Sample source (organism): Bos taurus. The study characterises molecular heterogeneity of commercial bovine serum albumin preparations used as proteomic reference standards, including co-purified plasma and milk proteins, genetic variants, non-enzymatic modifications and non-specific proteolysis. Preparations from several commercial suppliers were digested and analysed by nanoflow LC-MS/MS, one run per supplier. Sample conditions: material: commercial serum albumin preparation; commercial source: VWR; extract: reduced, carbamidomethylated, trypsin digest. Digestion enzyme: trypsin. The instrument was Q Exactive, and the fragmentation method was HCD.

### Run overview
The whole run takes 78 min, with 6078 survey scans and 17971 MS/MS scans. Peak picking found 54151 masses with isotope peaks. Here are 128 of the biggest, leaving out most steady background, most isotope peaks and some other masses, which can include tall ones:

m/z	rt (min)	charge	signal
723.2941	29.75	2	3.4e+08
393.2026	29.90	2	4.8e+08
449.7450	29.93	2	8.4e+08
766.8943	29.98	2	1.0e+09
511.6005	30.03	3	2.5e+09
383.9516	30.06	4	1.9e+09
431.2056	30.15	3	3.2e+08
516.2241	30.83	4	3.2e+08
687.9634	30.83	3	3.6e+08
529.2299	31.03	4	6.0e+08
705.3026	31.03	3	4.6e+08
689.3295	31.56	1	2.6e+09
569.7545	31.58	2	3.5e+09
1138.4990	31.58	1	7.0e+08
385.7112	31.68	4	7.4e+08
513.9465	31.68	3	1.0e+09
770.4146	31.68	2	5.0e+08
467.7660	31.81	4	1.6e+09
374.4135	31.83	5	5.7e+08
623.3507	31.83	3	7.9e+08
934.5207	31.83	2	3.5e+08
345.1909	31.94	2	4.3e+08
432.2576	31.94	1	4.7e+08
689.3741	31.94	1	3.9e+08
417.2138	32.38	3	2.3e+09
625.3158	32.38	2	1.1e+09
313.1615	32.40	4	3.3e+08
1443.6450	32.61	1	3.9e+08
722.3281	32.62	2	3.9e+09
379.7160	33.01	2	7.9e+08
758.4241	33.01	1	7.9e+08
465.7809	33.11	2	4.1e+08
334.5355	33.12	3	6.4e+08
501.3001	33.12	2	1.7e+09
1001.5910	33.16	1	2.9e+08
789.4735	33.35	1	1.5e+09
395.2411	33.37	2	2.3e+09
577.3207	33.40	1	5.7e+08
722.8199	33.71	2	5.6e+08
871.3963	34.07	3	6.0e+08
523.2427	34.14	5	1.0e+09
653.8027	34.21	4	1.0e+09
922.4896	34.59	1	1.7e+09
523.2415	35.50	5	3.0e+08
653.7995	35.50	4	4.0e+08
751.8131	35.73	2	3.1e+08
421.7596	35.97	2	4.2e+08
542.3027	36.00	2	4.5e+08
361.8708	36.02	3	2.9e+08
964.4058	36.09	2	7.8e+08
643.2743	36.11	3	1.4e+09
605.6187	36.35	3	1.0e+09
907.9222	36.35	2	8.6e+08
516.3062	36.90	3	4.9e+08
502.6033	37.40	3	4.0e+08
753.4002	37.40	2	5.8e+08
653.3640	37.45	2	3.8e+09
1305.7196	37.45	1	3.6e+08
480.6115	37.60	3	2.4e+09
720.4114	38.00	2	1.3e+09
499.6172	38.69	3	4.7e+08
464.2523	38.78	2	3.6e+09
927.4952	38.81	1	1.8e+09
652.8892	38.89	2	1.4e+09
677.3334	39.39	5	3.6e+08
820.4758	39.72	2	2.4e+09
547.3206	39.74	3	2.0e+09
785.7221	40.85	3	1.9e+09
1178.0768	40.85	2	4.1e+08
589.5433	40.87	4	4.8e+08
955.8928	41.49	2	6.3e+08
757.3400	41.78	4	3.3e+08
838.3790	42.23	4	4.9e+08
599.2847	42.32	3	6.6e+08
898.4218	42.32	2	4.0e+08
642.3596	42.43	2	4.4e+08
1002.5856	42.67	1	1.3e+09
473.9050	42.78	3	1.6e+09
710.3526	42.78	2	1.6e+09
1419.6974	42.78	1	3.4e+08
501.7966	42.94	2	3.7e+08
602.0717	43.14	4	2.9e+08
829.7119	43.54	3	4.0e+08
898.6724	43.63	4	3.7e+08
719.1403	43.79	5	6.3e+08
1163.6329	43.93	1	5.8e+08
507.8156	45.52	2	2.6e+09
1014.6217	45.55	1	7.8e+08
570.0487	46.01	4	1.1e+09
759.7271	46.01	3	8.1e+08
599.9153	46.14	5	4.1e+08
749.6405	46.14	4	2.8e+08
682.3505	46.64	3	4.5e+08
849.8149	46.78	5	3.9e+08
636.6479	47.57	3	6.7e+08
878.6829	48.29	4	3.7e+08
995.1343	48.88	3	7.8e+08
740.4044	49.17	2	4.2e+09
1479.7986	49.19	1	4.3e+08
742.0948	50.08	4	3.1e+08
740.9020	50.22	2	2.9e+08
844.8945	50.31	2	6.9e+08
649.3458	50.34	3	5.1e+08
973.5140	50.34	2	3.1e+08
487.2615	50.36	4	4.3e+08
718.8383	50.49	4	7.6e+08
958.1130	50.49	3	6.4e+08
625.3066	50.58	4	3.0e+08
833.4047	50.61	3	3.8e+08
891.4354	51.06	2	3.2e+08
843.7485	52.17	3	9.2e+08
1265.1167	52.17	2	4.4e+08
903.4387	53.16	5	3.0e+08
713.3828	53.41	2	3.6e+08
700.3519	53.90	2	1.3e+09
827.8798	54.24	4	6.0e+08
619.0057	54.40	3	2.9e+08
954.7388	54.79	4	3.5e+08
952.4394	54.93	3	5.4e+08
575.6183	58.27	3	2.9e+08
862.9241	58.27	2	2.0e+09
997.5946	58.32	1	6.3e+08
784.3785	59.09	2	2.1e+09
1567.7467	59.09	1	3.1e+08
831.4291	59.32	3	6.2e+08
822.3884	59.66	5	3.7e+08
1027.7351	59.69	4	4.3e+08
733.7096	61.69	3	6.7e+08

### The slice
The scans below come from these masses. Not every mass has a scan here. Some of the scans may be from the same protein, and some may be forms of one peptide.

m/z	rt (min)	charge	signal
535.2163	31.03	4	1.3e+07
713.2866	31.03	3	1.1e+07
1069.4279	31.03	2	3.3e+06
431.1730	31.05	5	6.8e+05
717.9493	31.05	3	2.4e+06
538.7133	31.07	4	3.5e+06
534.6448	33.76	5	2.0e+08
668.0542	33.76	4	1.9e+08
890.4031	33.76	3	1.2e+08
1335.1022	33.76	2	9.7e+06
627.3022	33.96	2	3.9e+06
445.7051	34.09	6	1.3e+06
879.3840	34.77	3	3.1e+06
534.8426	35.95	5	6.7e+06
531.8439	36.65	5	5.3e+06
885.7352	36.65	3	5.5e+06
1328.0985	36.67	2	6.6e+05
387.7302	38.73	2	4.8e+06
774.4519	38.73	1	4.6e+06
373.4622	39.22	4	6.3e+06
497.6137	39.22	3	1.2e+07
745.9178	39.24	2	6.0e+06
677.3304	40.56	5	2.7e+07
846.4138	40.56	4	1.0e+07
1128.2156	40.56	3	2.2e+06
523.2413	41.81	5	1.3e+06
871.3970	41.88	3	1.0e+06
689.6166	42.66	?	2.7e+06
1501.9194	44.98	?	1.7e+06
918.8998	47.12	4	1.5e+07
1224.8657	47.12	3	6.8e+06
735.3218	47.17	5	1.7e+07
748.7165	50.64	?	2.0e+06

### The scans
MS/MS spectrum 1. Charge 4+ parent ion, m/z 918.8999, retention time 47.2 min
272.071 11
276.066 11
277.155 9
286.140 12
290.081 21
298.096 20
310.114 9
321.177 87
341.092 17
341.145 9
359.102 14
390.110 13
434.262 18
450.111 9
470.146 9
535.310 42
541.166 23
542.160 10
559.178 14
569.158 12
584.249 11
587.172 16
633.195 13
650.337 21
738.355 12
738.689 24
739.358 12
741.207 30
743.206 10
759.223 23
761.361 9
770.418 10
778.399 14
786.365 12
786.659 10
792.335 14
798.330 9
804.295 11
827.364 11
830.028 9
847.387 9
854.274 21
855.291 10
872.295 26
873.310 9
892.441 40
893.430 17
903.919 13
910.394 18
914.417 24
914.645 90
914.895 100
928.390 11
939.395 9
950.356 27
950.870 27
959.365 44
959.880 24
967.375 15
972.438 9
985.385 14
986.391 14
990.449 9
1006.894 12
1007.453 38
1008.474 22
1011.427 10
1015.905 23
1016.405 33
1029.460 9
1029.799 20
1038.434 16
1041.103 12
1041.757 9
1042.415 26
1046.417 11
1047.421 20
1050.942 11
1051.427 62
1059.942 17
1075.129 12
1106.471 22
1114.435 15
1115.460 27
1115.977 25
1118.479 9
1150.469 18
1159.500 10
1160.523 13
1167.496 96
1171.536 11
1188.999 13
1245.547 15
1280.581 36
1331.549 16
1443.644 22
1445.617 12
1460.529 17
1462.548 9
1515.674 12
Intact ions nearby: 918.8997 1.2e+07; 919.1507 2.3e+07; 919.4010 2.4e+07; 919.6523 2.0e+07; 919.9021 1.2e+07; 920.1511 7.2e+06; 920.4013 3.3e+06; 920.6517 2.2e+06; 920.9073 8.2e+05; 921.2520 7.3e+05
Identified fragments: {"272.071": "b(2)-H2O", "276.066": "internal-C[Carbamidomethyl]D", "277.155": "internal-YI", "286.140": "internal-GDL", "290.081": "b(2)", "298.096": "internal-C[Carbamidomethyl]H", "310.114": "internal-HGD", "321.177": "y(3)", "390.110": "internal-C[Carbamidomethyl]DN", "434.262": "y(4)", "450.111": "b(3)", "470.146": "internal-C[Carbamidomethyl]HGD", "535.310": "y(5)", "559.178": "a(4)", "569.158": "b(4)-H2O", "584.249": "y(10)^2+", "587.172": "b(4)", "650.337": "y(6)", "738.355": "y(19)^3+", "738.689": "y(19)^3+ 13C", "741.207": "b(6)-H2O", "759.223": "b(6)", "761.361": "y(7)-NH3", "778.399": "y(7)", "786.365": "y(13)^2+", "798.330": "b(20)^3+", "872.295": "b(7)", "892.441": "y(8)", "914.645": "prec-NH3^4+", "914.895": "prec-NH3^4+ 13C", "950.356": "b(16)-H2O^2+", "959.365": "b(16)^2+", "967.375": "b(8)-H2O", "985.385": "b(8)", "986.391": "b(8) 13C", "990.449": "y(9)-NH3", "1006.894": "b(17)-H2O^2+", "1007.453": "y(9)", "1015.905": "b(17)^2+", "1016.405": "b(17)^2+ 13C", "1029.460": "y(27)^3+", "1029.799": "y(27)^3+ 13C", "1042.415": "b(18)-H2O^2+", "1051.427": "b(18)^2+", "1106.471": "b(19)-H2O^2+", "1114.435": "b(9)", "1115.460": "b(19)^2+", "1150.469": "y(10)-NH3", "1167.496": "y(10)", "1280.581": "y(11)", "1443.644": "y(12)", "1460.529": "b(12)"}
Top hit: EC[Carbamidomethyl]C[Carbamidomethyl]HGDLLEC[Carbamidomethyl]ADDRADLAKYIC[Carbamidomethyl]DNQDTISSK (99%)
Source protein: Albumin (ALB, P02769)

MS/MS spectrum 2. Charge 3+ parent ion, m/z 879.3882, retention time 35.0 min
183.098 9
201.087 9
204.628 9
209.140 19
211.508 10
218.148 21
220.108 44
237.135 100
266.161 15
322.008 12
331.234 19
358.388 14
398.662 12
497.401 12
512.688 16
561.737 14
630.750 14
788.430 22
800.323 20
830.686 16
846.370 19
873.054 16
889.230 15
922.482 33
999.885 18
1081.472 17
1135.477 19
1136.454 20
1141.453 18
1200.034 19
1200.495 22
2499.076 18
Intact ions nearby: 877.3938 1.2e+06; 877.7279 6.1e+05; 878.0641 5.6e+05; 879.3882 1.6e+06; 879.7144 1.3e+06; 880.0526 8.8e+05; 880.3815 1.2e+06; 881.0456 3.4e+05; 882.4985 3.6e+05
Identified fragments: {"209.140": "a(2)", "218.148": "y(2)", "237.135": "b(2)", "331.234": "y(3)", "630.750": "b(10)^2+", "788.430": "y(7)", "1136.454": "y(19)^2+", "1200.495": "y(20)^2+"}
Top hit: VHKEC[Carbamidomethyl]C[Carbamidomethyl]HGDLLEC[Carbamidomethyl]ADDRADLAK + an aluminium ion in place of three protons (+23.958 Da) (site open) (40%)
Source protein: Albumin (ALB, P02769), if the peptide is right

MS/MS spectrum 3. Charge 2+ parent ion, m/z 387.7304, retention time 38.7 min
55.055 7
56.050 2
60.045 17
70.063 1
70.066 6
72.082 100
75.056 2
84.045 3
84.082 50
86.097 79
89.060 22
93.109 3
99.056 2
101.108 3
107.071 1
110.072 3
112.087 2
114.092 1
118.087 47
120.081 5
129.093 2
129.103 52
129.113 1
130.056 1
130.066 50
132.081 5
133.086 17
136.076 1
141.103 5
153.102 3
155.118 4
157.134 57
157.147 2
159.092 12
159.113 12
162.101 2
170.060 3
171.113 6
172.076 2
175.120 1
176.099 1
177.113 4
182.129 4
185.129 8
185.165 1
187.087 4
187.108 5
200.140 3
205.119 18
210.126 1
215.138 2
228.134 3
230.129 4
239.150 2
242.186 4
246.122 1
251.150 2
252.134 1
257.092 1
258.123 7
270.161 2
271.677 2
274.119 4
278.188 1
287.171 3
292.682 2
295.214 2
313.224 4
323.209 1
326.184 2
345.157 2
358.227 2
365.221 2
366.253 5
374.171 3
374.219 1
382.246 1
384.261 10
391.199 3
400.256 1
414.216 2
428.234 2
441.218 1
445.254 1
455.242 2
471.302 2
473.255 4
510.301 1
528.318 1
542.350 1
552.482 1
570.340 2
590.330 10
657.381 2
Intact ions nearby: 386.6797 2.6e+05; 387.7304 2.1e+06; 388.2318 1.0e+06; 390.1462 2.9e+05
Identified fragments: {"60.045": "imm(S)", "72.082": "imm(V)", "84.082": "imm(K-NH3)", "86.097": "imm(L/I)", "101.108": "imm(K)", "118.087": "y(1)", "157.134": "a(2)", "159.092": "imm(W)", "185.129": "b(2)", "187.108": "y(2)-H2O", "200.140": "internal-KA", "205.119": "y(2)", "230.129": "internal-AW-CO", "242.186": "internal-LK", "246.122": "internal-WS-CO", "258.123": "internal-AW", "274.119": "internal-WS", "295.214": "b(3)-H2O", "313.224": "b(3)", "345.157": "internal-AWS", "366.253": "b(4)-H2O", "384.261": "b(4)", "391.199": "y(3)", "473.255": "internal-KAWS", "542.350": "a(5)", "570.340": "b(5)", "590.330": "y(5)", "657.381": "b(6)"}
Top hit: ALKAWSV (85%)
Source protein: Albumin (ALB, P02769)

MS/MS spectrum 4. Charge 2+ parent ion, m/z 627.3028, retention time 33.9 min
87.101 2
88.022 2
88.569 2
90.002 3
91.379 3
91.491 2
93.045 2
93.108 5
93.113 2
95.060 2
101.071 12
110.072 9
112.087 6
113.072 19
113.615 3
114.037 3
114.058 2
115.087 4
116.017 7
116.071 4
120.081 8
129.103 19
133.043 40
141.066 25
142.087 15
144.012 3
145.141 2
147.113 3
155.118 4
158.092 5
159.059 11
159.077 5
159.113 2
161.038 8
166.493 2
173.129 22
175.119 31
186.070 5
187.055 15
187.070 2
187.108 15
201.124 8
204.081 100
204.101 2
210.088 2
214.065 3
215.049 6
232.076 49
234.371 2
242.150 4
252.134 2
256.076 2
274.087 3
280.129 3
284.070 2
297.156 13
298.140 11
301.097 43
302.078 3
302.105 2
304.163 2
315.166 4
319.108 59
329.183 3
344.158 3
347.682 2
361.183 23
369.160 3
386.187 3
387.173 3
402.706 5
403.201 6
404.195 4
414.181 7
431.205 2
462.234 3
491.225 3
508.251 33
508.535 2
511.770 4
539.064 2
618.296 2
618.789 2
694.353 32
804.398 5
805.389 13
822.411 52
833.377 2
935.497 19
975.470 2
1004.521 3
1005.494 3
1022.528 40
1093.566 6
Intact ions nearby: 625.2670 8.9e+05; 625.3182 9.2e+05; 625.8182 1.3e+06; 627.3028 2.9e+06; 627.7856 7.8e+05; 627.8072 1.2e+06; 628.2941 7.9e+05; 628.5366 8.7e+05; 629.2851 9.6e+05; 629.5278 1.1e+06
Identified fragments: {"101.071": "imm(Q)", "112.087": "imm(R-NH3)", "120.081": "imm(F)", "133.043": "a(1)", "141.066": "internal-AS-H2O", "158.092": "y(1)-NH3", "159.077": "internal-AS", "173.129": "internal-SI-CO", "175.119": "y(1)", "187.070": "internal-GE", "201.124": "internal-SI", "204.081": "a(2)", "214.065": "b(2)-H2O", "232.076": "b(2)", "242.150": "internal-IQ", "301.097": "b(3)-H2O", "304.163": "y(2)", "315.166": "internal-QK[Carboxymethyl]", "319.108": "b(3)", "329.183": "internal-SIQ", "344.158": "y(3)-NH3", "347.682": "y(5)^2+", "361.183": "y(3)", "402.706": "y(6)-H2O^2+", "403.201": "y(6)-NH3^2+", "414.181": "b(4)-H2O", "462.234": "internal-QK[Carboxymethyl]F", "491.225": "y(4)-NH3", "508.251": "y(4)", "511.770": "y(8)^2+", "618.296": "prec-H2O^2+", "618.789": "prec-NH3^2+", "694.353": "y(5)", "804.398": "y(6)-H2O", "805.389": "y(6)-NH3", "822.411": "y(6)", "935.497": "y(7)", "1004.521": "y(8)-H2O", "1005.494": "y(8)-NH3", "1022.528": "y(8)", "1093.566": "y(9)"}
Top hit: C[Carbamidomethyl]ASIQK[Carboxymethyl]FGER (35%); or C[Carbamidomethyl]ASLQK[Carboxymethyl]FGER (35%)
The sequence fits with Ile and with Leu.
Source protein: Albumin (ALB, P02769), if the peptide is right

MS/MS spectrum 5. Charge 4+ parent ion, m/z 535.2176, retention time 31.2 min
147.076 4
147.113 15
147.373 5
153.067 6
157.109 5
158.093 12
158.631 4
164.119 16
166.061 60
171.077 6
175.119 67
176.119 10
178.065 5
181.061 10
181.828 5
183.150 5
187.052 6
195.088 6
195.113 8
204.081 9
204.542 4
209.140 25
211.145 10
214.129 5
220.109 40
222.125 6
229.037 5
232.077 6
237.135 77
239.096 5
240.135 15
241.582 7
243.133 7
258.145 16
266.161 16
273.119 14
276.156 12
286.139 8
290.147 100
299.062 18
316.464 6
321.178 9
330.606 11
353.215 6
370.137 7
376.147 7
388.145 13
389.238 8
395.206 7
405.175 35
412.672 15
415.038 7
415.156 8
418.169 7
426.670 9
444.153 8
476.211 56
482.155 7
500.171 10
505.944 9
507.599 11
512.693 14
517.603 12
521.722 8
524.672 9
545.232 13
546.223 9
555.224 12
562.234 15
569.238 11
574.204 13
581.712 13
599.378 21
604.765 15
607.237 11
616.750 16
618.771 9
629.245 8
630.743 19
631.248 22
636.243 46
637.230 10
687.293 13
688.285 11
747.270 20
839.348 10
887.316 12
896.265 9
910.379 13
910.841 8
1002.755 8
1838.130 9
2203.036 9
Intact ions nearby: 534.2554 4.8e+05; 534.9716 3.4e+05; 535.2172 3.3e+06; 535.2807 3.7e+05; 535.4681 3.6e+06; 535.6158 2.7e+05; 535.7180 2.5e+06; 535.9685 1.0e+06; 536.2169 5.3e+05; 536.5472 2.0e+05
Identified fragments: {"157.109": "y(1)-H2O", "158.093": "y(1)-NH3", "175.119": "y(1)", "209.140": "a(2)", "237.135": "b(2)", "273.119": "y(2)-NH3", "286.139": "internal-GDL", "290.147": "y(2)", "388.145": "y(3)-NH3", "405.175": "y(3)", "476.211": "y(4)", "545.232": "y(9)-NH3^2+", "574.204": "b(9)^2+", "630.743": "b(10)^2+", "631.248": "b(10)^2+ 13C", "636.243": "y(5)", "687.293": "b(11)^2+", "747.270": "y(6)-H2O", "887.316": "y(14)^2+"}
Top hit: VHKEC[Carbamidomethyl]C[Carbamidomethyl]HGDLLEC[Carbamidomethyl]ADDR with an aluminium ion in place of three protons (+23.958 Da) (unlocalised) (90%)
Source protein: Albumin (ALB, P02769)

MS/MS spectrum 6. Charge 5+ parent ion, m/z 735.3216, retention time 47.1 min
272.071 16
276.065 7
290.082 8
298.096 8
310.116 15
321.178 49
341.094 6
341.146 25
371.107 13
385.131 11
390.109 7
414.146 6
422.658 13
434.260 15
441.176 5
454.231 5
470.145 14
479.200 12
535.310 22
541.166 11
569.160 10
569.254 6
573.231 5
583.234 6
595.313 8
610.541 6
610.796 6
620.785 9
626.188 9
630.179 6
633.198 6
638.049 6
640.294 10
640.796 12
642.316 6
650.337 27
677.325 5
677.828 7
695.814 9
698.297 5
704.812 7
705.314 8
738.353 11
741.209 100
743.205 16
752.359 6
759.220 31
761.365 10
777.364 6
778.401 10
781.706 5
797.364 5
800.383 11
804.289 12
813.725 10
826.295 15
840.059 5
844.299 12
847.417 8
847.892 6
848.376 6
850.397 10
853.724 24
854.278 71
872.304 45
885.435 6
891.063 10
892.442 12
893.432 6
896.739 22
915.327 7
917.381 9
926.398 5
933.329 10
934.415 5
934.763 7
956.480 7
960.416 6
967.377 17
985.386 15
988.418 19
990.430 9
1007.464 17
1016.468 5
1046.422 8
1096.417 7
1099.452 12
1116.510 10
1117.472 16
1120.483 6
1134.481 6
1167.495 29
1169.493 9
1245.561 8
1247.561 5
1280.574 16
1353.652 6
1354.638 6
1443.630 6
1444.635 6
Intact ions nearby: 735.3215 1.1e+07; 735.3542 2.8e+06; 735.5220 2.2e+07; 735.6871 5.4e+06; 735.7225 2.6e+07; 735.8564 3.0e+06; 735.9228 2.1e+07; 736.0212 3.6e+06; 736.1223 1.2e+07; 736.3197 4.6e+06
The same neutral mass as scan 1, in a different charge state and at about the same time. Recurring here: that scan's y(6), y(7), y(8), y(9), y(10), y(11), y(12) and y(19)^3+.
Identified fragments: {"272.071": "b(2)-H2O", "276.065": "internal-C[Carbamidomethyl]D", "290.082": "b(2)", "298.096": "internal-C[Carbamidomethyl]H", "310.116": "internal-HGD", "321.178": "y(3)", "371.107": "b(6)-H2O^2+", "390.109": "internal-C[Carbamidomethyl]DN", "434.260": "y(4)", "470.145": "internal-C[Carbamidomethyl]HGD", "535.310": "y(5)", "569.160": "b(4)-H2O", "626.188": "b(5)-H2O", "640.796": "y(11)^2+", "650.337": "y(6)", "738.353": "y(19)^3+", "741.209": "b(6)-H2O", "759.220": "b(6)", "761.365": "y(7)-NH3", "777.364": "y(13)-H2O^2+", "778.401": "y(7)", "800.383": "y(21)^3+", "853.724": "y(22)^3+", "854.278": "b(7)-H2O", "872.304": "b(7)", "892.442": "y(8)", "896.739": "y(23)^3+", "934.415": "y(24)^3+", "967.377": "b(8)-H2O", "985.386": "b(8)", "990.430": "y(9)-NH3", "1007.464": "y(9)", "1096.417": "b(9)-H2O", "1167.495": "y(10)", "1280.574": "y(11)", "1443.630": "y(12)", "1444.635": "y(12) 13C"}
Top hit: EC[Carbamidomethyl]C[Carbamidomethyl]HGDLLEC[Carbamidomethyl]ADDRADLAKYIC[Carbamidomethyl]DNQDTISSK (99%)
Source protein: Albumin (ALB, P02769)

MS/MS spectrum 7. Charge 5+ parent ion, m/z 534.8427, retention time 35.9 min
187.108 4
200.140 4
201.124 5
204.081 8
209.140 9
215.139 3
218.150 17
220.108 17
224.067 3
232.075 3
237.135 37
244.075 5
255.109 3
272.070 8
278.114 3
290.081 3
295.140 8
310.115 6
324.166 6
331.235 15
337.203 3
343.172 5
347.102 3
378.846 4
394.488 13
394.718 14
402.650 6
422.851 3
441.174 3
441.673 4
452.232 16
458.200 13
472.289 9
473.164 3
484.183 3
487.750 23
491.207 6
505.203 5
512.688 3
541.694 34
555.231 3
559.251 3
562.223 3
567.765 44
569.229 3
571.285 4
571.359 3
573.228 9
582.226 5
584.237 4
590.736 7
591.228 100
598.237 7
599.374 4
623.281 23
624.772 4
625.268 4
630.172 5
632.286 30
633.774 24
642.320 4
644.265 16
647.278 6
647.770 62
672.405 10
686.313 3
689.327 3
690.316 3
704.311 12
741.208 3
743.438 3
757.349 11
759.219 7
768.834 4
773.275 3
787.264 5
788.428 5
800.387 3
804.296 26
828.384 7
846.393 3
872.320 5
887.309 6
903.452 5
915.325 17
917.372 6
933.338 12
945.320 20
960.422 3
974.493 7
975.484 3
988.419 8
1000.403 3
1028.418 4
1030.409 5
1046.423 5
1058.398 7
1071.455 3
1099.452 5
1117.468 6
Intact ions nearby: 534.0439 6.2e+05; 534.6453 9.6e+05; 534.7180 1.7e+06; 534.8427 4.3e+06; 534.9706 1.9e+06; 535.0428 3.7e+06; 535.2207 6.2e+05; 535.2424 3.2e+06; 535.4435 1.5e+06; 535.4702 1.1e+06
Identified fragments: {"200.140": "y(2)-H2O", "201.124": "y(2)-NH3", "204.081": "internal-C[Carbamidomethyl]A-CO", "209.140": "a(2)", "218.150": "y(2)", "232.075": "internal-C[Carbamidomethyl]A", "237.135": "b(2)", "272.070": "internal-EC[Carbamidomethyl]-H2O", "290.081": "internal-EC[Carbamidomethyl]", "310.115": "internal-HGD", "324.166": "internal-HK[Carboxymethyl]", "331.235": "y(3)", "337.203": "y(6)^2+", "343.172": "internal-DRA", "347.102": "internal-C[Carbamidomethyl]AD", "378.846": "y(10)^3+", "394.488": "b(9)^3+", "394.718": "y(7)^2+", "452.232": "y(8)^2+", "458.200": "internal-ADDR", "487.750": "y(9)^2+", "505.203": "b(7)^2+", "559.251": "y(10)-NH3^2+", "567.765": "y(10)^2+", "582.226": "b(9)-H2O^2+", "591.228": "b(9)^2+", "623.281": "y(11)-H2O^2+", "632.286": "y(11)^2+", "647.770": "b(10)^2+", "704.311": "b(11)^2+", "768.834": "b(12)^2+", "788.428": "y(7)", "903.452": "y(8)", "974.493": "y(9)"}
Top hit: VHK[Carboxymethyl]EC[Carbamidomethyl]C[Carbamidomethyl]HGDLLEC[Carbamidomethyl]ADDRADLAK (70%)
Source protein: Albumin (ALB, P02769), if the peptide is right

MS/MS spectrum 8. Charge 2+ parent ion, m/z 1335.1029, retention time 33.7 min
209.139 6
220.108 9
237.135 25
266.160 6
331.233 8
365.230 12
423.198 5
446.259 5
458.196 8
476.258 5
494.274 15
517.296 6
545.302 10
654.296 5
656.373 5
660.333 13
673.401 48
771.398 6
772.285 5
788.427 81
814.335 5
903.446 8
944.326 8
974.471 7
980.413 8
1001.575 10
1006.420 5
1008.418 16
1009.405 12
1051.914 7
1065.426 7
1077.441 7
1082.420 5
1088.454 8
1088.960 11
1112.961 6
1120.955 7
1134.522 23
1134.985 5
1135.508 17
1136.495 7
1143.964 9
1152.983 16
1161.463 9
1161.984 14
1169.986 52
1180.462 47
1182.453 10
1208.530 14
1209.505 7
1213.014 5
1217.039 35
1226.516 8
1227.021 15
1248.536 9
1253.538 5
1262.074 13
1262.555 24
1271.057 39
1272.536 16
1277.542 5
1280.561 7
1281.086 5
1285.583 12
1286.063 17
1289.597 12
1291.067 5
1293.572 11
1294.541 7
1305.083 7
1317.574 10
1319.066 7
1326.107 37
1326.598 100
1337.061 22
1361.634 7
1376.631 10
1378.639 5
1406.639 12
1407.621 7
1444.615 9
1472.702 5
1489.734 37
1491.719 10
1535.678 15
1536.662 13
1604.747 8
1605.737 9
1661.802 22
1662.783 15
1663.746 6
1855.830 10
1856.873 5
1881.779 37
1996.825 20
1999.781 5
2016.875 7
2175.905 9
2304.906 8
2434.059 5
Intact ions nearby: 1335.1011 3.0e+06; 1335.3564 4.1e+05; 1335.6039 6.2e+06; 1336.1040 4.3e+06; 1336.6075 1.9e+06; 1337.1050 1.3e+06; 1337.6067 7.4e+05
Identified fragments: {"209.139": "a(2)", "237.135": "b(2)", "266.160": "internal-HK", "331.233": "y(3)", "365.230": "b(3)", "446.259": "y(4)", "476.258": "b(4)-H2O", "494.274": "b(4)", "517.296": "y(5)", "654.296": "b(5)", "656.373": "y(6)-NH3", "673.401": "y(6)", "771.398": "y(7)-NH3", "788.427": "y(7)", "814.335": "b(6)", "903.446": "y(8)", "980.413": "a(7)", "1008.418": "b(7)", "1065.426": "b(8)", "1088.454": "y(18)^2+", "1088.960": "y(18)^2+ 13C", "1134.522": "y(10)", "1143.964": "y(19)-H2O^2+", "1152.983": "y(19)^2+", "1161.463": "b(19)-NH3^2+", "1169.986": "b(19)^2+", "1180.462": "b(9)", "1208.530": "y(20)-NH3^2+", "1217.039": "y(20)^2+", "1226.516": "b(20)^2+", "1227.021": "b(20)^2+ 13C", "1253.538": "b(21)-NH3^2+", "1285.583": "y(21)^2+", "1293.572": "b(10)", "1326.107": "prec-H2O^2+", "1326.598": "prec-NH3^2+", "1376.631": "y(12)", "1378.639": "a(11)", "1406.639": "b(11)", "1472.702": "y(13)-NH3", "1489.734": "y(13)", "1535.678": "b(12)", "1604.747": "y(14)", "1605.737": "y(14) 13C", "1661.802": "y(15)", "1855.830": "y(16)", "1881.779": "b(15)", "1996.825": "b(16)", "2175.905": "y(18)", "2434.059": "b(20)-H2O"}
Top hit: VHKEC[Carbamidomethyl]C[Carbamidomethyl]H[Carbamidomethyl]GDLLEC[Carbamidomethyl]ADDRADLAK (90%)
Source protein: Albumin (ALB, P02769)

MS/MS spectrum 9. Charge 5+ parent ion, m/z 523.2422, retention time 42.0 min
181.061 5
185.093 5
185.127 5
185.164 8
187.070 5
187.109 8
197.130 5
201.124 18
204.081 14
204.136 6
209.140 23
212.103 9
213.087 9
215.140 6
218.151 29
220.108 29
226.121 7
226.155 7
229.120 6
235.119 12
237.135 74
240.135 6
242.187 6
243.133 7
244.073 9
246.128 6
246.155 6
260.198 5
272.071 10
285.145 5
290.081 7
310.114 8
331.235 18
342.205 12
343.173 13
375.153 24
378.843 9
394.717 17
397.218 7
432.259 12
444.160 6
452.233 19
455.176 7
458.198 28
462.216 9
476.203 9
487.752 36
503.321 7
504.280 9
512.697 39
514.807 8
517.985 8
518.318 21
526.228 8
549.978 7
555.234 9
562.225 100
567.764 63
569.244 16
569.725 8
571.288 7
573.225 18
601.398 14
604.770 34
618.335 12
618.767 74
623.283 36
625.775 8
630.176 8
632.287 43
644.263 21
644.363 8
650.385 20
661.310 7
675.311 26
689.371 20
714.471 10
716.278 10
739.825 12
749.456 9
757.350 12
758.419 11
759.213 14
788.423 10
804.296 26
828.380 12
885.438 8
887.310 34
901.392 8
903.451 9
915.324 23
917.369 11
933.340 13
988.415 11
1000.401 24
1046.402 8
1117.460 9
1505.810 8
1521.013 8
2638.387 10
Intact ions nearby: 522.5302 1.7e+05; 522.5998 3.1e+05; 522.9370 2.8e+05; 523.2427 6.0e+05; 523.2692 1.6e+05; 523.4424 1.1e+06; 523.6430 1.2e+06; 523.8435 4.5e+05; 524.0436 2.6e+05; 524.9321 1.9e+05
Compared with scan 8, the neutral mass is about 57.02 Da lighter. Shared peaks include that scan's b(2), y(3), y(7) and y(8).
Identified fragments: {"185.127": "internal-LA", "187.070": "internal-AD", "201.124": "y(2)-NH3", "209.140": "a(2)", "215.140": "internal-LE-CO", "218.151": "y(2)", "229.120": "internal-DL", "237.135": "b(2)", "243.133": "internal-LE", "272.071": "internal-EC[Carbamidomethyl]-H2O", "290.081": "internal-EC[Carbamidomethyl]", "310.114": "internal-HGD", "331.235": "y(3)", "342.205": "internal-DLL", "343.173": "internal-DRA", "375.153": "b(9)^3+", "378.843": "y(10)^3+", "394.717": "y(7)^2+", "452.233": "y(8)^2+", "458.198": "internal-ADDR", "476.203": "b(7)^2+", "487.752": "y(9)^2+", "555.234": "internal-HKEC[Carbamidomethyl]", "562.225": "b(9)^2+", "567.764": "y(10)^2+", "618.767": "b(10)^2+", "623.283": "y(11)-H2O^2+", "632.287": "y(11)^2+", "675.311": "b(11)^2+", "739.825": "b(12)^2+", "788.423": "y(7)", "885.438": "y(8)-H2O", "903.451": "y(8)"}
Top hit: VHKEC[Carbamidomethyl]C[Carbamidomethyl]HGDLLEC[Carbamidomethyl]ADDRADLAK (99%)
Source protein: Albumin (ALB, P02769)

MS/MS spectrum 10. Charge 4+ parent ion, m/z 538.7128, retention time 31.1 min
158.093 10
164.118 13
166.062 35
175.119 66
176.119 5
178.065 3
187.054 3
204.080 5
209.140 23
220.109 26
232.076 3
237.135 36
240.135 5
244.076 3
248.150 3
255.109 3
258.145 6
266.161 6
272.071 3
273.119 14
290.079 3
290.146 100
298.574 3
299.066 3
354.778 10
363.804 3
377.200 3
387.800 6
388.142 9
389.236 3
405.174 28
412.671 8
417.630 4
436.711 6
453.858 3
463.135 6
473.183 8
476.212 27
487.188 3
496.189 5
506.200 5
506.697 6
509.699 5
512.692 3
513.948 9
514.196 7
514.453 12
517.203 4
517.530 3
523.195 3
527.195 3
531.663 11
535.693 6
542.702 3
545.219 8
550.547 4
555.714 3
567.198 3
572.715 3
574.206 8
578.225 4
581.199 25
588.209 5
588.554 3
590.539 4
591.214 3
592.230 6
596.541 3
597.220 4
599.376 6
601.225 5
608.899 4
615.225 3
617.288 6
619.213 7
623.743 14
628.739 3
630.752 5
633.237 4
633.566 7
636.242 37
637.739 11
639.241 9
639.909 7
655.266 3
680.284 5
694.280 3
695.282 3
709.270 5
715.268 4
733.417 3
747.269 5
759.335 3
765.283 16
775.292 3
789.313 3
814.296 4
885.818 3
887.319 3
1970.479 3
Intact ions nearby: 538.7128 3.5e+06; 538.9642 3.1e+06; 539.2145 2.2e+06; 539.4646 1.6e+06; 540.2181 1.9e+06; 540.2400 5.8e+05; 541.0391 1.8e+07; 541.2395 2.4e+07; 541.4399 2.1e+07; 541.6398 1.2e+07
Compared with scan 5, this peptide measures about 13.98 Da heavier. The peaks in common include scan 5's b(2), y(1), y(2), y(3), y(4) and y(5). Moved by the same mass, divided by the ion's charge: that scan's b(9)^2+ to 581.199, b(10)^2+ to 637.739, b(11)^2+ to 694.280.
Identified fragments: {"158.093": "y(1)-NH3", "175.119": "y(1)", "204.080": "internal-C[Carbamidomethyl]A-CO", "209.140": "a(2)", "232.076": "internal-C[Carbamidomethyl]A", "237.135": "b(2)", "240.135": "internal-KE-H2O", "258.145": "internal-KE", "266.161": "internal-HK", "272.071": "internal-EC[Carbamidomethyl]-H2O", "273.119": "y(2)-NH3", "290.079": "internal-EC[Carbamidomethyl]", "290.146": "y(2)", "387.800": "b(9)^3+", "388.142": "y(3)-NH3", "405.174": "y(3)", "476.212": "y(4)", "506.200": "b(12)^3+", "513.948": "y(16)^4+", "514.196": "y(16)^4+ 13C", "572.715": "y(9)^2+", "581.199": "b(9)^2+", "592.230": "y(10)-H2O^2+", "596.541": "y(14)^3+", "601.225": "y(10)^2+", "619.213": "y(5)-NH3", "628.739": "b(10)-H2O^2+", "636.242": "y(5)", "637.739": "b(10)^2+", "639.241": "y(15)^3+", "694.280": "b(11)^2+", "747.269": "y(6)-H2O", "765.283": "y(6)"}
Top hit: VHKEC[Carbamidomethyl]C[Carbamidomethyl]HGDLLEC[Carbamidomethyl]ADDR plus a calcium ion in place of two protons (+37.947 Da), site not determined (90%)
Source protein: Albumin (ALB, P02769)

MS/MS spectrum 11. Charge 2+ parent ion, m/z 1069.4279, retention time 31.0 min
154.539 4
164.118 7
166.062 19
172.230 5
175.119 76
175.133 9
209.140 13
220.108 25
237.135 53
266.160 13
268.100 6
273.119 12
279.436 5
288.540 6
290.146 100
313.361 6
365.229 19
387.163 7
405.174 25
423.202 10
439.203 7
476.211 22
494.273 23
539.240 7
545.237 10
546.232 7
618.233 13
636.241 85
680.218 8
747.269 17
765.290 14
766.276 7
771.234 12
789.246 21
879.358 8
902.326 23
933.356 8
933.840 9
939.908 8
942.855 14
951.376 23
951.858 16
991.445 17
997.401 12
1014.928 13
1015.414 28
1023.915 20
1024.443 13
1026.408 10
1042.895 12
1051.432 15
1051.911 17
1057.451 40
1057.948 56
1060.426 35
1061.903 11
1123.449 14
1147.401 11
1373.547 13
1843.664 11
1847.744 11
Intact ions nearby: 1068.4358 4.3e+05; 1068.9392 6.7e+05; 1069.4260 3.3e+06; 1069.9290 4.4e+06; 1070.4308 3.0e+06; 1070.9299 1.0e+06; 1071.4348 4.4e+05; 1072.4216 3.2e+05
Same neutral mass as scan 5, in a different charge state and at about the same time. A modification may sit on another residue here, which would move the fragments between the two sites. The peaks in common include scan 5's b(2), y(1), y(2), y(3), y(4) and y(5).
Identified fragments: {"175.119": "y(1)", "209.140": "a(2)", "237.135": "b(2)", "266.160": "internal-HK", "273.119": "y(2)-NH3", "290.146": "y(2)", "365.229": "b(3)", "387.163": "y(3)-H2O", "405.174": "y(3)", "423.202": "internal-HGDL", "476.211": "y(4)", "494.273": "b(4)", "618.233": "y(5)-H2O", "636.241": "y(5)", "771.234": "y(6)-H2O", "789.246": "y(6)", "902.326": "y(7)", "942.855": "y(15)-NH3^2+", "997.401": "y(8)-H2O", "1015.414": "y(8)", "1060.426": "prec-H2O^2+", "1123.449": "b(9)"}
Top hit: VHKEC[Carbamidomethyl]C[Carbamidomethyl]HGDLLEC[Carbamidomethyl]ADDR plus an aluminium ion in place of three protons (+23.958 Da), site not determined (90%)
Source protein: Albumin (ALB, P02769)

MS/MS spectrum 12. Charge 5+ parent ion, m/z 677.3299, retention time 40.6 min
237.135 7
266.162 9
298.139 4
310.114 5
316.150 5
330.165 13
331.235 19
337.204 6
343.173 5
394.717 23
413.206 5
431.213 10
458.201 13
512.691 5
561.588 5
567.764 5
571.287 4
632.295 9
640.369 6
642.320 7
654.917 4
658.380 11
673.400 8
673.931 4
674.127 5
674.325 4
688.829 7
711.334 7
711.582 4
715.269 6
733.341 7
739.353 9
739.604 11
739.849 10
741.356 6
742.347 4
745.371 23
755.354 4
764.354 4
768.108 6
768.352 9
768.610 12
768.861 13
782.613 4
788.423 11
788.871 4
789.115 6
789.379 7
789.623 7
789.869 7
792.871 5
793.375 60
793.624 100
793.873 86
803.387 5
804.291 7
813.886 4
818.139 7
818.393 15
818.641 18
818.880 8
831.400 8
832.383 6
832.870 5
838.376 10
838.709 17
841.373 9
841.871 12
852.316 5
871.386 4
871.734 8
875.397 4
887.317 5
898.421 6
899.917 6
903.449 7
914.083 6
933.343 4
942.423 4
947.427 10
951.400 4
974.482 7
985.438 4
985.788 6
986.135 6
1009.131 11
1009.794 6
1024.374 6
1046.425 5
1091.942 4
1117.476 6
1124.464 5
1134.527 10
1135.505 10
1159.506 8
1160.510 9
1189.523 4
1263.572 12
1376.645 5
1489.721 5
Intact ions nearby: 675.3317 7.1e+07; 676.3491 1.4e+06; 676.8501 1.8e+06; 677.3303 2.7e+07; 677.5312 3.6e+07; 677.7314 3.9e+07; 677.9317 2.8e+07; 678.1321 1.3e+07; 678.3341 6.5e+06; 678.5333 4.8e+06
Compared with scan 8, this peptide measures about 713.42 Da heavier. Recurring here: that scan's y(3), y(6), y(7), y(8), y(10), y(12) and y(13).
Identified fragments: {"298.139": "internal-VTD-H2O", "310.114": "internal-HGD", "316.150": "internal-VTD", "330.165": "internal-TDL", "331.235": "y(3)", "337.204": "y(6)^2+", "343.173": "internal-DRA", "394.717": "y(7)^2+", "431.213": "internal-TDLT", "458.201": "internal-ADDR", "567.764": "y(10)^2+", "632.295": "y(11)^2+", "673.400": "y(6)", "673.931": "prec-NH3^5+", "674.127": "prec-NH3^5+ 13C", "674.325": "prec-NH3^5+ 13C2", "688.829": "y(12)^2+", "745.371": "y(13)^2+", "788.423": "y(7)", "793.873": "y(14)-H2O^2+", "831.400": "y(15)^2+", "838.376": "y(21)^3+", "838.709": "y(21)^3+ 13C", "871.386": "y(22)^3+", "899.917": "y(16)^2+", "903.449": "y(8)", "914.083": "y(23)^3+", "974.482": "y(9)", "1117.476": "y(10)-NH3", "1124.464": "y(19)^2+", "1134.527": "y(10)", "1263.572": "y(11)", "1376.645": "y(12)", "1489.721": "y(13)"}
Top hit: LVTDLTKVHKEC[Carbamidomethyl]C[Carbamidomethyl]HGDLLEC[Carbamidomethyl]ADDRADLAK (99%)
Source protein: Albumin (ALB, P02769)

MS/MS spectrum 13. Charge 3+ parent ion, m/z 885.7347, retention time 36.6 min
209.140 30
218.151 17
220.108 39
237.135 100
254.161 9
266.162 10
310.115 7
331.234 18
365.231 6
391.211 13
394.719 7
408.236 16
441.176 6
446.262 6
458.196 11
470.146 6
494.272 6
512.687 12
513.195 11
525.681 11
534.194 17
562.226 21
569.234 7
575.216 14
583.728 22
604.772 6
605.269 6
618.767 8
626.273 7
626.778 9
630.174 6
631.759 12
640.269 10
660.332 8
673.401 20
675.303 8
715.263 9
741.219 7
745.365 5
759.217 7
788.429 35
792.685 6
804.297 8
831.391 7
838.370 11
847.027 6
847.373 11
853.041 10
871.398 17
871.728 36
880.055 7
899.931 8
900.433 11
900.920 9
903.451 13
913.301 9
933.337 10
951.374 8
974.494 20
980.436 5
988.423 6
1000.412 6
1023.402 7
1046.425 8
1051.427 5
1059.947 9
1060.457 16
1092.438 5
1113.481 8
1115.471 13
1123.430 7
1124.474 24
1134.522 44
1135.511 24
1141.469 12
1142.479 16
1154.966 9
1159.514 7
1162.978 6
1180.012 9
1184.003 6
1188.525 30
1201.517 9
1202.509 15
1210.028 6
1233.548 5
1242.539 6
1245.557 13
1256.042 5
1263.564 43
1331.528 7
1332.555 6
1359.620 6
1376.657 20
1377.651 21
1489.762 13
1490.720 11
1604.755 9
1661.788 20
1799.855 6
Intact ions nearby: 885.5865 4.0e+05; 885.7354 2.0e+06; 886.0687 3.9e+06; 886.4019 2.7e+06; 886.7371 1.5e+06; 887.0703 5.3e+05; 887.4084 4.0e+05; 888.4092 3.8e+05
Compared with scan 8, the neutral mass is about 14.01 Da lighter. Shared peaks include that scan's y(4), y(6), y(7), y(8), y(10), y(12), y(14) and y(15). Moved by the same mass, divided by the ion's charge: that scan's b(8) to 1051.427, b(19)^2+ to 1162.978, y(20)^2+ to 1210.028.
Identified fragments: {"209.140": "a(2)", "218.151": "y(2)", "237.135": "b(2)", "310.115": "internal-HGD", "331.234": "y(3)", "391.211": "b(3)-NH3", "394.719": "y(7)^2+", "408.236": "b(3)", "446.262": "y(4)", "458.196": "internal-ADDR", "470.146": "internal-C[Carbamidomethyl]HGD", "575.216": "b(9)-NH3^2+", "583.728": "b(9)^2+", "631.759": "b(10)-NH3^2+", "640.269": "b(10)^2+", "673.401": "y(6)", "745.365": "y(13)^2+", "788.429": "y(7)", "831.391": "y(15)^2+", "880.055": "prec-NH3^3+", "899.931": "y(16)^2+", "900.433": "y(16)^2+ 13C", "903.451": "y(8)", "974.494": "y(9)", "1051.427": "b(8)", "1059.947": "y(18)^2+", "1060.457": "y(18)^2+ 13C", "1115.471": "y(19)-H2O^2+", "1124.474": "y(19)^2+", "1134.522": "y(10)", "1162.978": "b(19)^2+", "1201.517": "y(20)-NH3^2+", "1210.028": "y(20)^2+", "1245.557": "y(11)-H2O", "1263.564": "y(11)", "1359.620": "y(12)-NH3", "1376.657": "y(12)", "1377.651": "y(12) 13C", "1604.755": "y(14)", "1661.788": "y(15)"}
Top hit: VHK[Carbamyl]EC[Carbamidomethyl]C[Carbamidomethyl]HGDLLEC[Carbamidomethyl]ADDRADLAK (90%)
Source protein: Albumin (ALB, P02769)

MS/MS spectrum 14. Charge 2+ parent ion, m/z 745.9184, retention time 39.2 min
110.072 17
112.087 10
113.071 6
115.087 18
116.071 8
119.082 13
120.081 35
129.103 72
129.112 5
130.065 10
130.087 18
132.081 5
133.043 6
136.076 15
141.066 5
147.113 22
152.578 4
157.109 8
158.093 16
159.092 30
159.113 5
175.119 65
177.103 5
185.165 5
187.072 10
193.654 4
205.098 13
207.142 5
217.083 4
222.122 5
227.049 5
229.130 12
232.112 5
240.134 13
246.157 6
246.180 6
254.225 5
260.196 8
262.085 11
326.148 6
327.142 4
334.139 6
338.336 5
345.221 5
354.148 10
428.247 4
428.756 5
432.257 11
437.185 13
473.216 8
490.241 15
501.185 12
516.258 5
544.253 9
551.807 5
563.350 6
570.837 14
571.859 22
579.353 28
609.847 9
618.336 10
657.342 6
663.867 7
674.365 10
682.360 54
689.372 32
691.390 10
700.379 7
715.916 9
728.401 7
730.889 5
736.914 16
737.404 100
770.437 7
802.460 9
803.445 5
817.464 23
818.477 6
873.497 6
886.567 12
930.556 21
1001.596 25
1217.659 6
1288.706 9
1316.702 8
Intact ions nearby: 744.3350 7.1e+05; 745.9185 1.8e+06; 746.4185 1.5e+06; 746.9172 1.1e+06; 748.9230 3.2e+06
Identified fragments: {"112.087": "imm(R-NH3)", "120.081": "imm(F)", "157.109": "y(1)-H2O", "158.093": "y(1)-NH3", "159.092": "imm(W)", "175.119": "y(1)", "177.103": "a(2)", "187.072": "internal-GE", "205.098": "b(2)", "229.130": "y(2)-NH3", "246.157": "y(2)", "334.139": "b(3)", "345.221": "y(3)", "428.247": "b(8)-H2O^2+", "432.257": "y(4)", "473.216": "b(4)-NH3", "490.241": "b(4)", "544.253": "b(5)-NH3", "570.837": "y(10)-NH3^2+", "579.353": "y(10)^2+", "618.336": "y(5)", "657.342": "b(6)-NH3", "663.867": "y(12)-NH3^2+", "674.365": "b(6)", "689.372": "y(6)", "736.914": "prec-H2O^2+", "737.404": "prec-NH3^2+", "802.460": "b(7)", "817.464": "y(7)", "873.497": "b(8)", "930.556": "y(8)", "1001.596": "y(9)", "1316.702": "b(12)"}
Top hit: FGERALKAWSVAR (99%)
Source protein: Albumin (ALB, P02769)

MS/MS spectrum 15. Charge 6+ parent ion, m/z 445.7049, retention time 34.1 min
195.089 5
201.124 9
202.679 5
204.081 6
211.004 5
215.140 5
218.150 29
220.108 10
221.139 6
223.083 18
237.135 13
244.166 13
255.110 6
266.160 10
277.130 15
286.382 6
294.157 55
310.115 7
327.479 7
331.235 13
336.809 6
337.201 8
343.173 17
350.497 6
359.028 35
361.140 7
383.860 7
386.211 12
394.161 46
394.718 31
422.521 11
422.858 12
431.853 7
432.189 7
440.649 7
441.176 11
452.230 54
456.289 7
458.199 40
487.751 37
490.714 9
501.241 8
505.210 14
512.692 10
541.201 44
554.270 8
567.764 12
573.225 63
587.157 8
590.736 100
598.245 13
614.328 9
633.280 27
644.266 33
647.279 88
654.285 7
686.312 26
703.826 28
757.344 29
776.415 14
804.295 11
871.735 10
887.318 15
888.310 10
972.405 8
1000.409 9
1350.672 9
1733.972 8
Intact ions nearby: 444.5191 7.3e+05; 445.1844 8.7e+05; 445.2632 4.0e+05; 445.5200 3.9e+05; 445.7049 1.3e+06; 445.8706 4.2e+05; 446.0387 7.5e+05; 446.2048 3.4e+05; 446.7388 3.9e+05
Identified fragments: {"195.089": "internal-HG", "201.124": "y(2)-NH3", "218.150": "y(2)", "266.160": "a(2)", "294.157": "b(2)", "310.115": "internal-HGD", "331.235": "y(3)", "336.809": "b(7)^3+", "337.201": "y(6)^2+", "343.173": "internal-DRA", "394.161": "b(9)^3+", "394.718": "y(7)^2+", "431.853": "b(10)^3+", "432.189": "b(10)^3+ 13C", "452.230": "y(8)^2+", "458.199": "internal-ADDR", "487.751": "y(9)^2+", "567.764": "y(10)^2+", "590.736": "b(9)^2+", "647.279": "b(10)^2+", "703.826": "b(11)^2+"}
Top hit: VH[Carbamidomethyl]KEC[Carbamidomethyl]C[Carbamidomethyl]HGDLLEC[Carbamidomethyl]ADDRADLAK (40%); or [Carbamidomethyl]-VHKEC[Carbamidomethyl]C[Carbamidomethyl]HGDLLEC[Carbamidomethyl]ADDRADLAK (15%); or VHKEC[Carbamidomethyl]C[Carbamidomethyl]H[Carbamidomethyl]GDLLEC[Carbamidomethyl]ADDRADLAK (10%)
The site of the modification is ambiguous.
Source protein: Albumin (ALB, P02769), if the peptide is right

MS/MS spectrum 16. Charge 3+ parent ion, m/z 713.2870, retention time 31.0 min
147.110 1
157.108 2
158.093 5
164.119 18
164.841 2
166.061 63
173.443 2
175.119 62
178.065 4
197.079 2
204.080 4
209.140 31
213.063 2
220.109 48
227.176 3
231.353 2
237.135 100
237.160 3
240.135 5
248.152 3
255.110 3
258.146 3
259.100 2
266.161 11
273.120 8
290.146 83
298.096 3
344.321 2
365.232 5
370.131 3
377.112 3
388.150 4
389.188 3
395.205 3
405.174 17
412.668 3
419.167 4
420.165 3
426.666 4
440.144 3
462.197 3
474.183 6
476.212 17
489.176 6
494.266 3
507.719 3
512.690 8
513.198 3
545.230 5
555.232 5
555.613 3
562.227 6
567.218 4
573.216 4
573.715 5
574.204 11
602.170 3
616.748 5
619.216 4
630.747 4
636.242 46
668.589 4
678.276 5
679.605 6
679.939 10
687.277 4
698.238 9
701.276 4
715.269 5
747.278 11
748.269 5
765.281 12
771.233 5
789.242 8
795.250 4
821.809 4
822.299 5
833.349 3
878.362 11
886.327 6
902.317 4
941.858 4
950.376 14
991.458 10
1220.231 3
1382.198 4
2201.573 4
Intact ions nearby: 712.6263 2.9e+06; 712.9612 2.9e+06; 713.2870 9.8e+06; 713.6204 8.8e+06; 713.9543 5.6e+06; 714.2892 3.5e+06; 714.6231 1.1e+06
Same neutral mass as scan 11, at another charge and at about the same time. A modification may sit on another residue here, which would move the fragments between the two sites. The peaks in common include that scan's b(2), b(3), y(1), y(2), y(3), y(4) and y(5).
Identified fragments: {"157.108": "y(1)-H2O", "158.093": "y(1)-NH3", "175.119": "y(1)", "209.140": "a(2)", "227.176": "internal-LL", "237.135": "b(2)", "240.135": "internal-KE-H2O", "258.146": "internal-KE", "266.161": "internal-HK", "273.120": "y(2)-NH3", "290.146": "y(2)", "298.096": "internal-C[Carbamidomethyl]H", "365.232": "b(3)", "388.150": "y(3)-NH3", "395.205": "internal-HKE", "405.174": "y(3)", "476.212": "y(4)", "555.232": "internal-HKEC[Carbamidomethyl]", "574.204": "b(9)^2+", "619.216": "y(5)-NH3", "630.747": "b(10)^2+", "636.242": "y(5)", "747.278": "y(6)-H2O", "765.281": "y(6)", "878.362": "y(7)", "991.458": "y(8)"}
Top hit: VHKEC[Carbamidomethyl]C[Carbamidomethyl]HGDLLEC[Carbamidomethyl]ADDR with an aluminium ion in place of three protons (+23.958 Da); the site is not settled (90%)
Source protein: Albumin (ALB, P02769)

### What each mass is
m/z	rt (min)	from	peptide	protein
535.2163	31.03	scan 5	VHKEC[Carbamidomethyl]C[Carbamidomethyl]HGDLLEC[Carbamidomethyl]ADDR and an aluminium ion in place of three protons (+23.958 Da), position not fixed by the fragments	ALB
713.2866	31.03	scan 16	VHKEC[Carbamidomethyl]C[Carbamidomethyl]HGDLLEC[Carbamidomethyl]ADDR + an aluminium ion in place of three protons (+23.958 Da) (site open)	ALB
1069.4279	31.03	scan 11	VHKEC[Carbamidomethyl]C[Carbamidomethyl]HGDLLEC[Carbamidomethyl]ADDR with an aluminium ion in place of three protons (+23.958 Da) (unlocalised)	ALB
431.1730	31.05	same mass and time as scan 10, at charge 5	VHKEC[Carbamidomethyl]C[Carbamidomethyl]HGDLLEC[Carbamidomethyl]ADDR and a calcium ion in place of two protons (+37.947 Da), position not fixed by the fragments	ALB
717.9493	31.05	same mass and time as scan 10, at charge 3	VHKEC[Carbamidomethyl]C[Carbamidomethyl]HGDLLEC[Carbamidomethyl]ADDR and a calcium ion in place of two protons (+37.947 Da), position not fixed by the fragments	ALB
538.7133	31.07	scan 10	VHKEC[Carbamidomethyl]C[Carbamidomethyl]HGDLLEC[Carbamidomethyl]ADDR with a calcium ion in place of two protons (+37.947 Da); the site is not settled	ALB
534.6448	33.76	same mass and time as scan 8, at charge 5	VHKEC[Carbamidomethyl]C[Carbamidomethyl]H[Carbamidomethyl]GDLLEC[Carbamidomethyl]ADDRADLAK	ALB
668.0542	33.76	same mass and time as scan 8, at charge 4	VHKEC[Carbamidomethyl]C[Carbamidomethyl]H[Carbamidomethyl]GDLLEC[Carbamidomethyl]ADDRADLAK	ALB
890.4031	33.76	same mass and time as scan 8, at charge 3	VHKEC[Carbamidomethyl]C[Carbamidomethyl]H[Carbamidomethyl]GDLLEC[Carbamidomethyl]ADDRADLAK	ALB
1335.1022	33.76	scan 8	VHKEC[Carbamidomethyl]C[Carbamidomethyl]H[Carbamidomethyl]GDLLEC[Carbamidomethyl]ADDRADLAK	ALB
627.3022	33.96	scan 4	C[Carbamidomethyl]ASIQK[Carboxymethyl]FGER (only a guess)	ALB, if the peptide is right
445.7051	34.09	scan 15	VH[Carbamidomethyl]KEC[Carbamidomethyl]C[Carbamidomethyl]HGDLLEC[Carbamidomethyl]ADDRADLAK (only a guess)	ALB, if the peptide is right
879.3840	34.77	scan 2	VHKEC[Carbamidomethyl]C[Carbamidomethyl]HGDLLEC[Carbamidomethyl]ADDRADLAK + an aluminium ion in place of three protons (+23.958 Da) (site open) (only a guess)	ALB, if the peptide is right
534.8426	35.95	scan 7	VHK[Carboxymethyl]EC[Carbamidomethyl]C[Carbamidomethyl]HGDLLEC[Carbamidomethyl]ADDRADLAK (uncertain)	ALB, if the peptide is right
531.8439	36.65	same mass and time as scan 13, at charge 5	VHK[Carbamyl]EC[Carbamidomethyl]C[Carbamidomethyl]HGDLLEC[Carbamidomethyl]ADDRADLAK	ALB
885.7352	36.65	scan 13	VHK[Carbamyl]EC[Carbamidomethyl]C[Carbamidomethyl]HGDLLEC[Carbamidomethyl]ADDRADLAK	ALB
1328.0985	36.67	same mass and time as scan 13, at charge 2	VHK[Carbamyl]EC[Carbamidomethyl]C[Carbamidomethyl]HGDLLEC[Carbamidomethyl]ADDRADLAK	ALB
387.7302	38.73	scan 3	ALKAWSV	ALB
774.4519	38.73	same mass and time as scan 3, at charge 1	ALKAWSV	ALB
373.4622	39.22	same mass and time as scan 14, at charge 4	FGERALKAWSVAR	ALB
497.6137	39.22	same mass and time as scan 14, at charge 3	FGERALKAWSVAR	ALB
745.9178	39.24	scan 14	FGERALKAWSVAR	ALB
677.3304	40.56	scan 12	LVTDLTKVHKEC[Carbamidomethyl]C[Carbamidomethyl]HGDLLEC[Carbamidomethyl]ADDRADLAK	ALB
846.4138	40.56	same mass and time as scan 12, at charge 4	LVTDLTKVHKEC[Carbamidomethyl]C[Carbamidomethyl]HGDLLEC[Carbamidomethyl]ADDRADLAK	ALB
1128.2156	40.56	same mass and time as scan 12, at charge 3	LVTDLTKVHKEC[Carbamidomethyl]C[Carbamidomethyl]HGDLLEC[Carbamidomethyl]ADDRADLAK	ALB
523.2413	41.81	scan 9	VHKEC[Carbamidomethyl]C[Carbamidomethyl]HGDLLEC[Carbamidomethyl]ADDRADLAK	ALB
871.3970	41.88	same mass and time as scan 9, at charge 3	VHKEC[Carbamidomethyl]C[Carbamidomethyl]HGDLLEC[Carbamidomethyl]ADDRADLAK	ALB
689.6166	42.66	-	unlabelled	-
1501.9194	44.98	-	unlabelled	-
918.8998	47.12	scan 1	EC[Carbamidomethyl]C[Carbamidomethyl]HGDLLEC[Carbamidomethyl]ADDRADLAKYIC[Carbamidomethyl]DNQDTISSK	ALB
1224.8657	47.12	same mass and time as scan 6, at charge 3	EC[Carbamidomethyl]C[Carbamidomethyl]HGDLLEC[Carbamidomethyl]ADDRADLAKYIC[Carbamidomethyl]DNQDTISSK	ALB
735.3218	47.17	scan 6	EC[Carbamidomethyl]C[Carbamidomethyl]HGDLLEC[Carbamidomethyl]ADDRADLAKYIC[Carbamidomethyl]DNQDTISSK	ALB
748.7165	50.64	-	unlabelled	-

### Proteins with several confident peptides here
- Scans 1, 3, 5, 6, 8, 9, 10, 11, 12, 13, 14 and 16: 6 peptides of Albumin (ALB, P02769). These scans cover residues 229-241 and 257-297 of its 607 residues. Scans 2, 4, 7 and 15 may belong here too.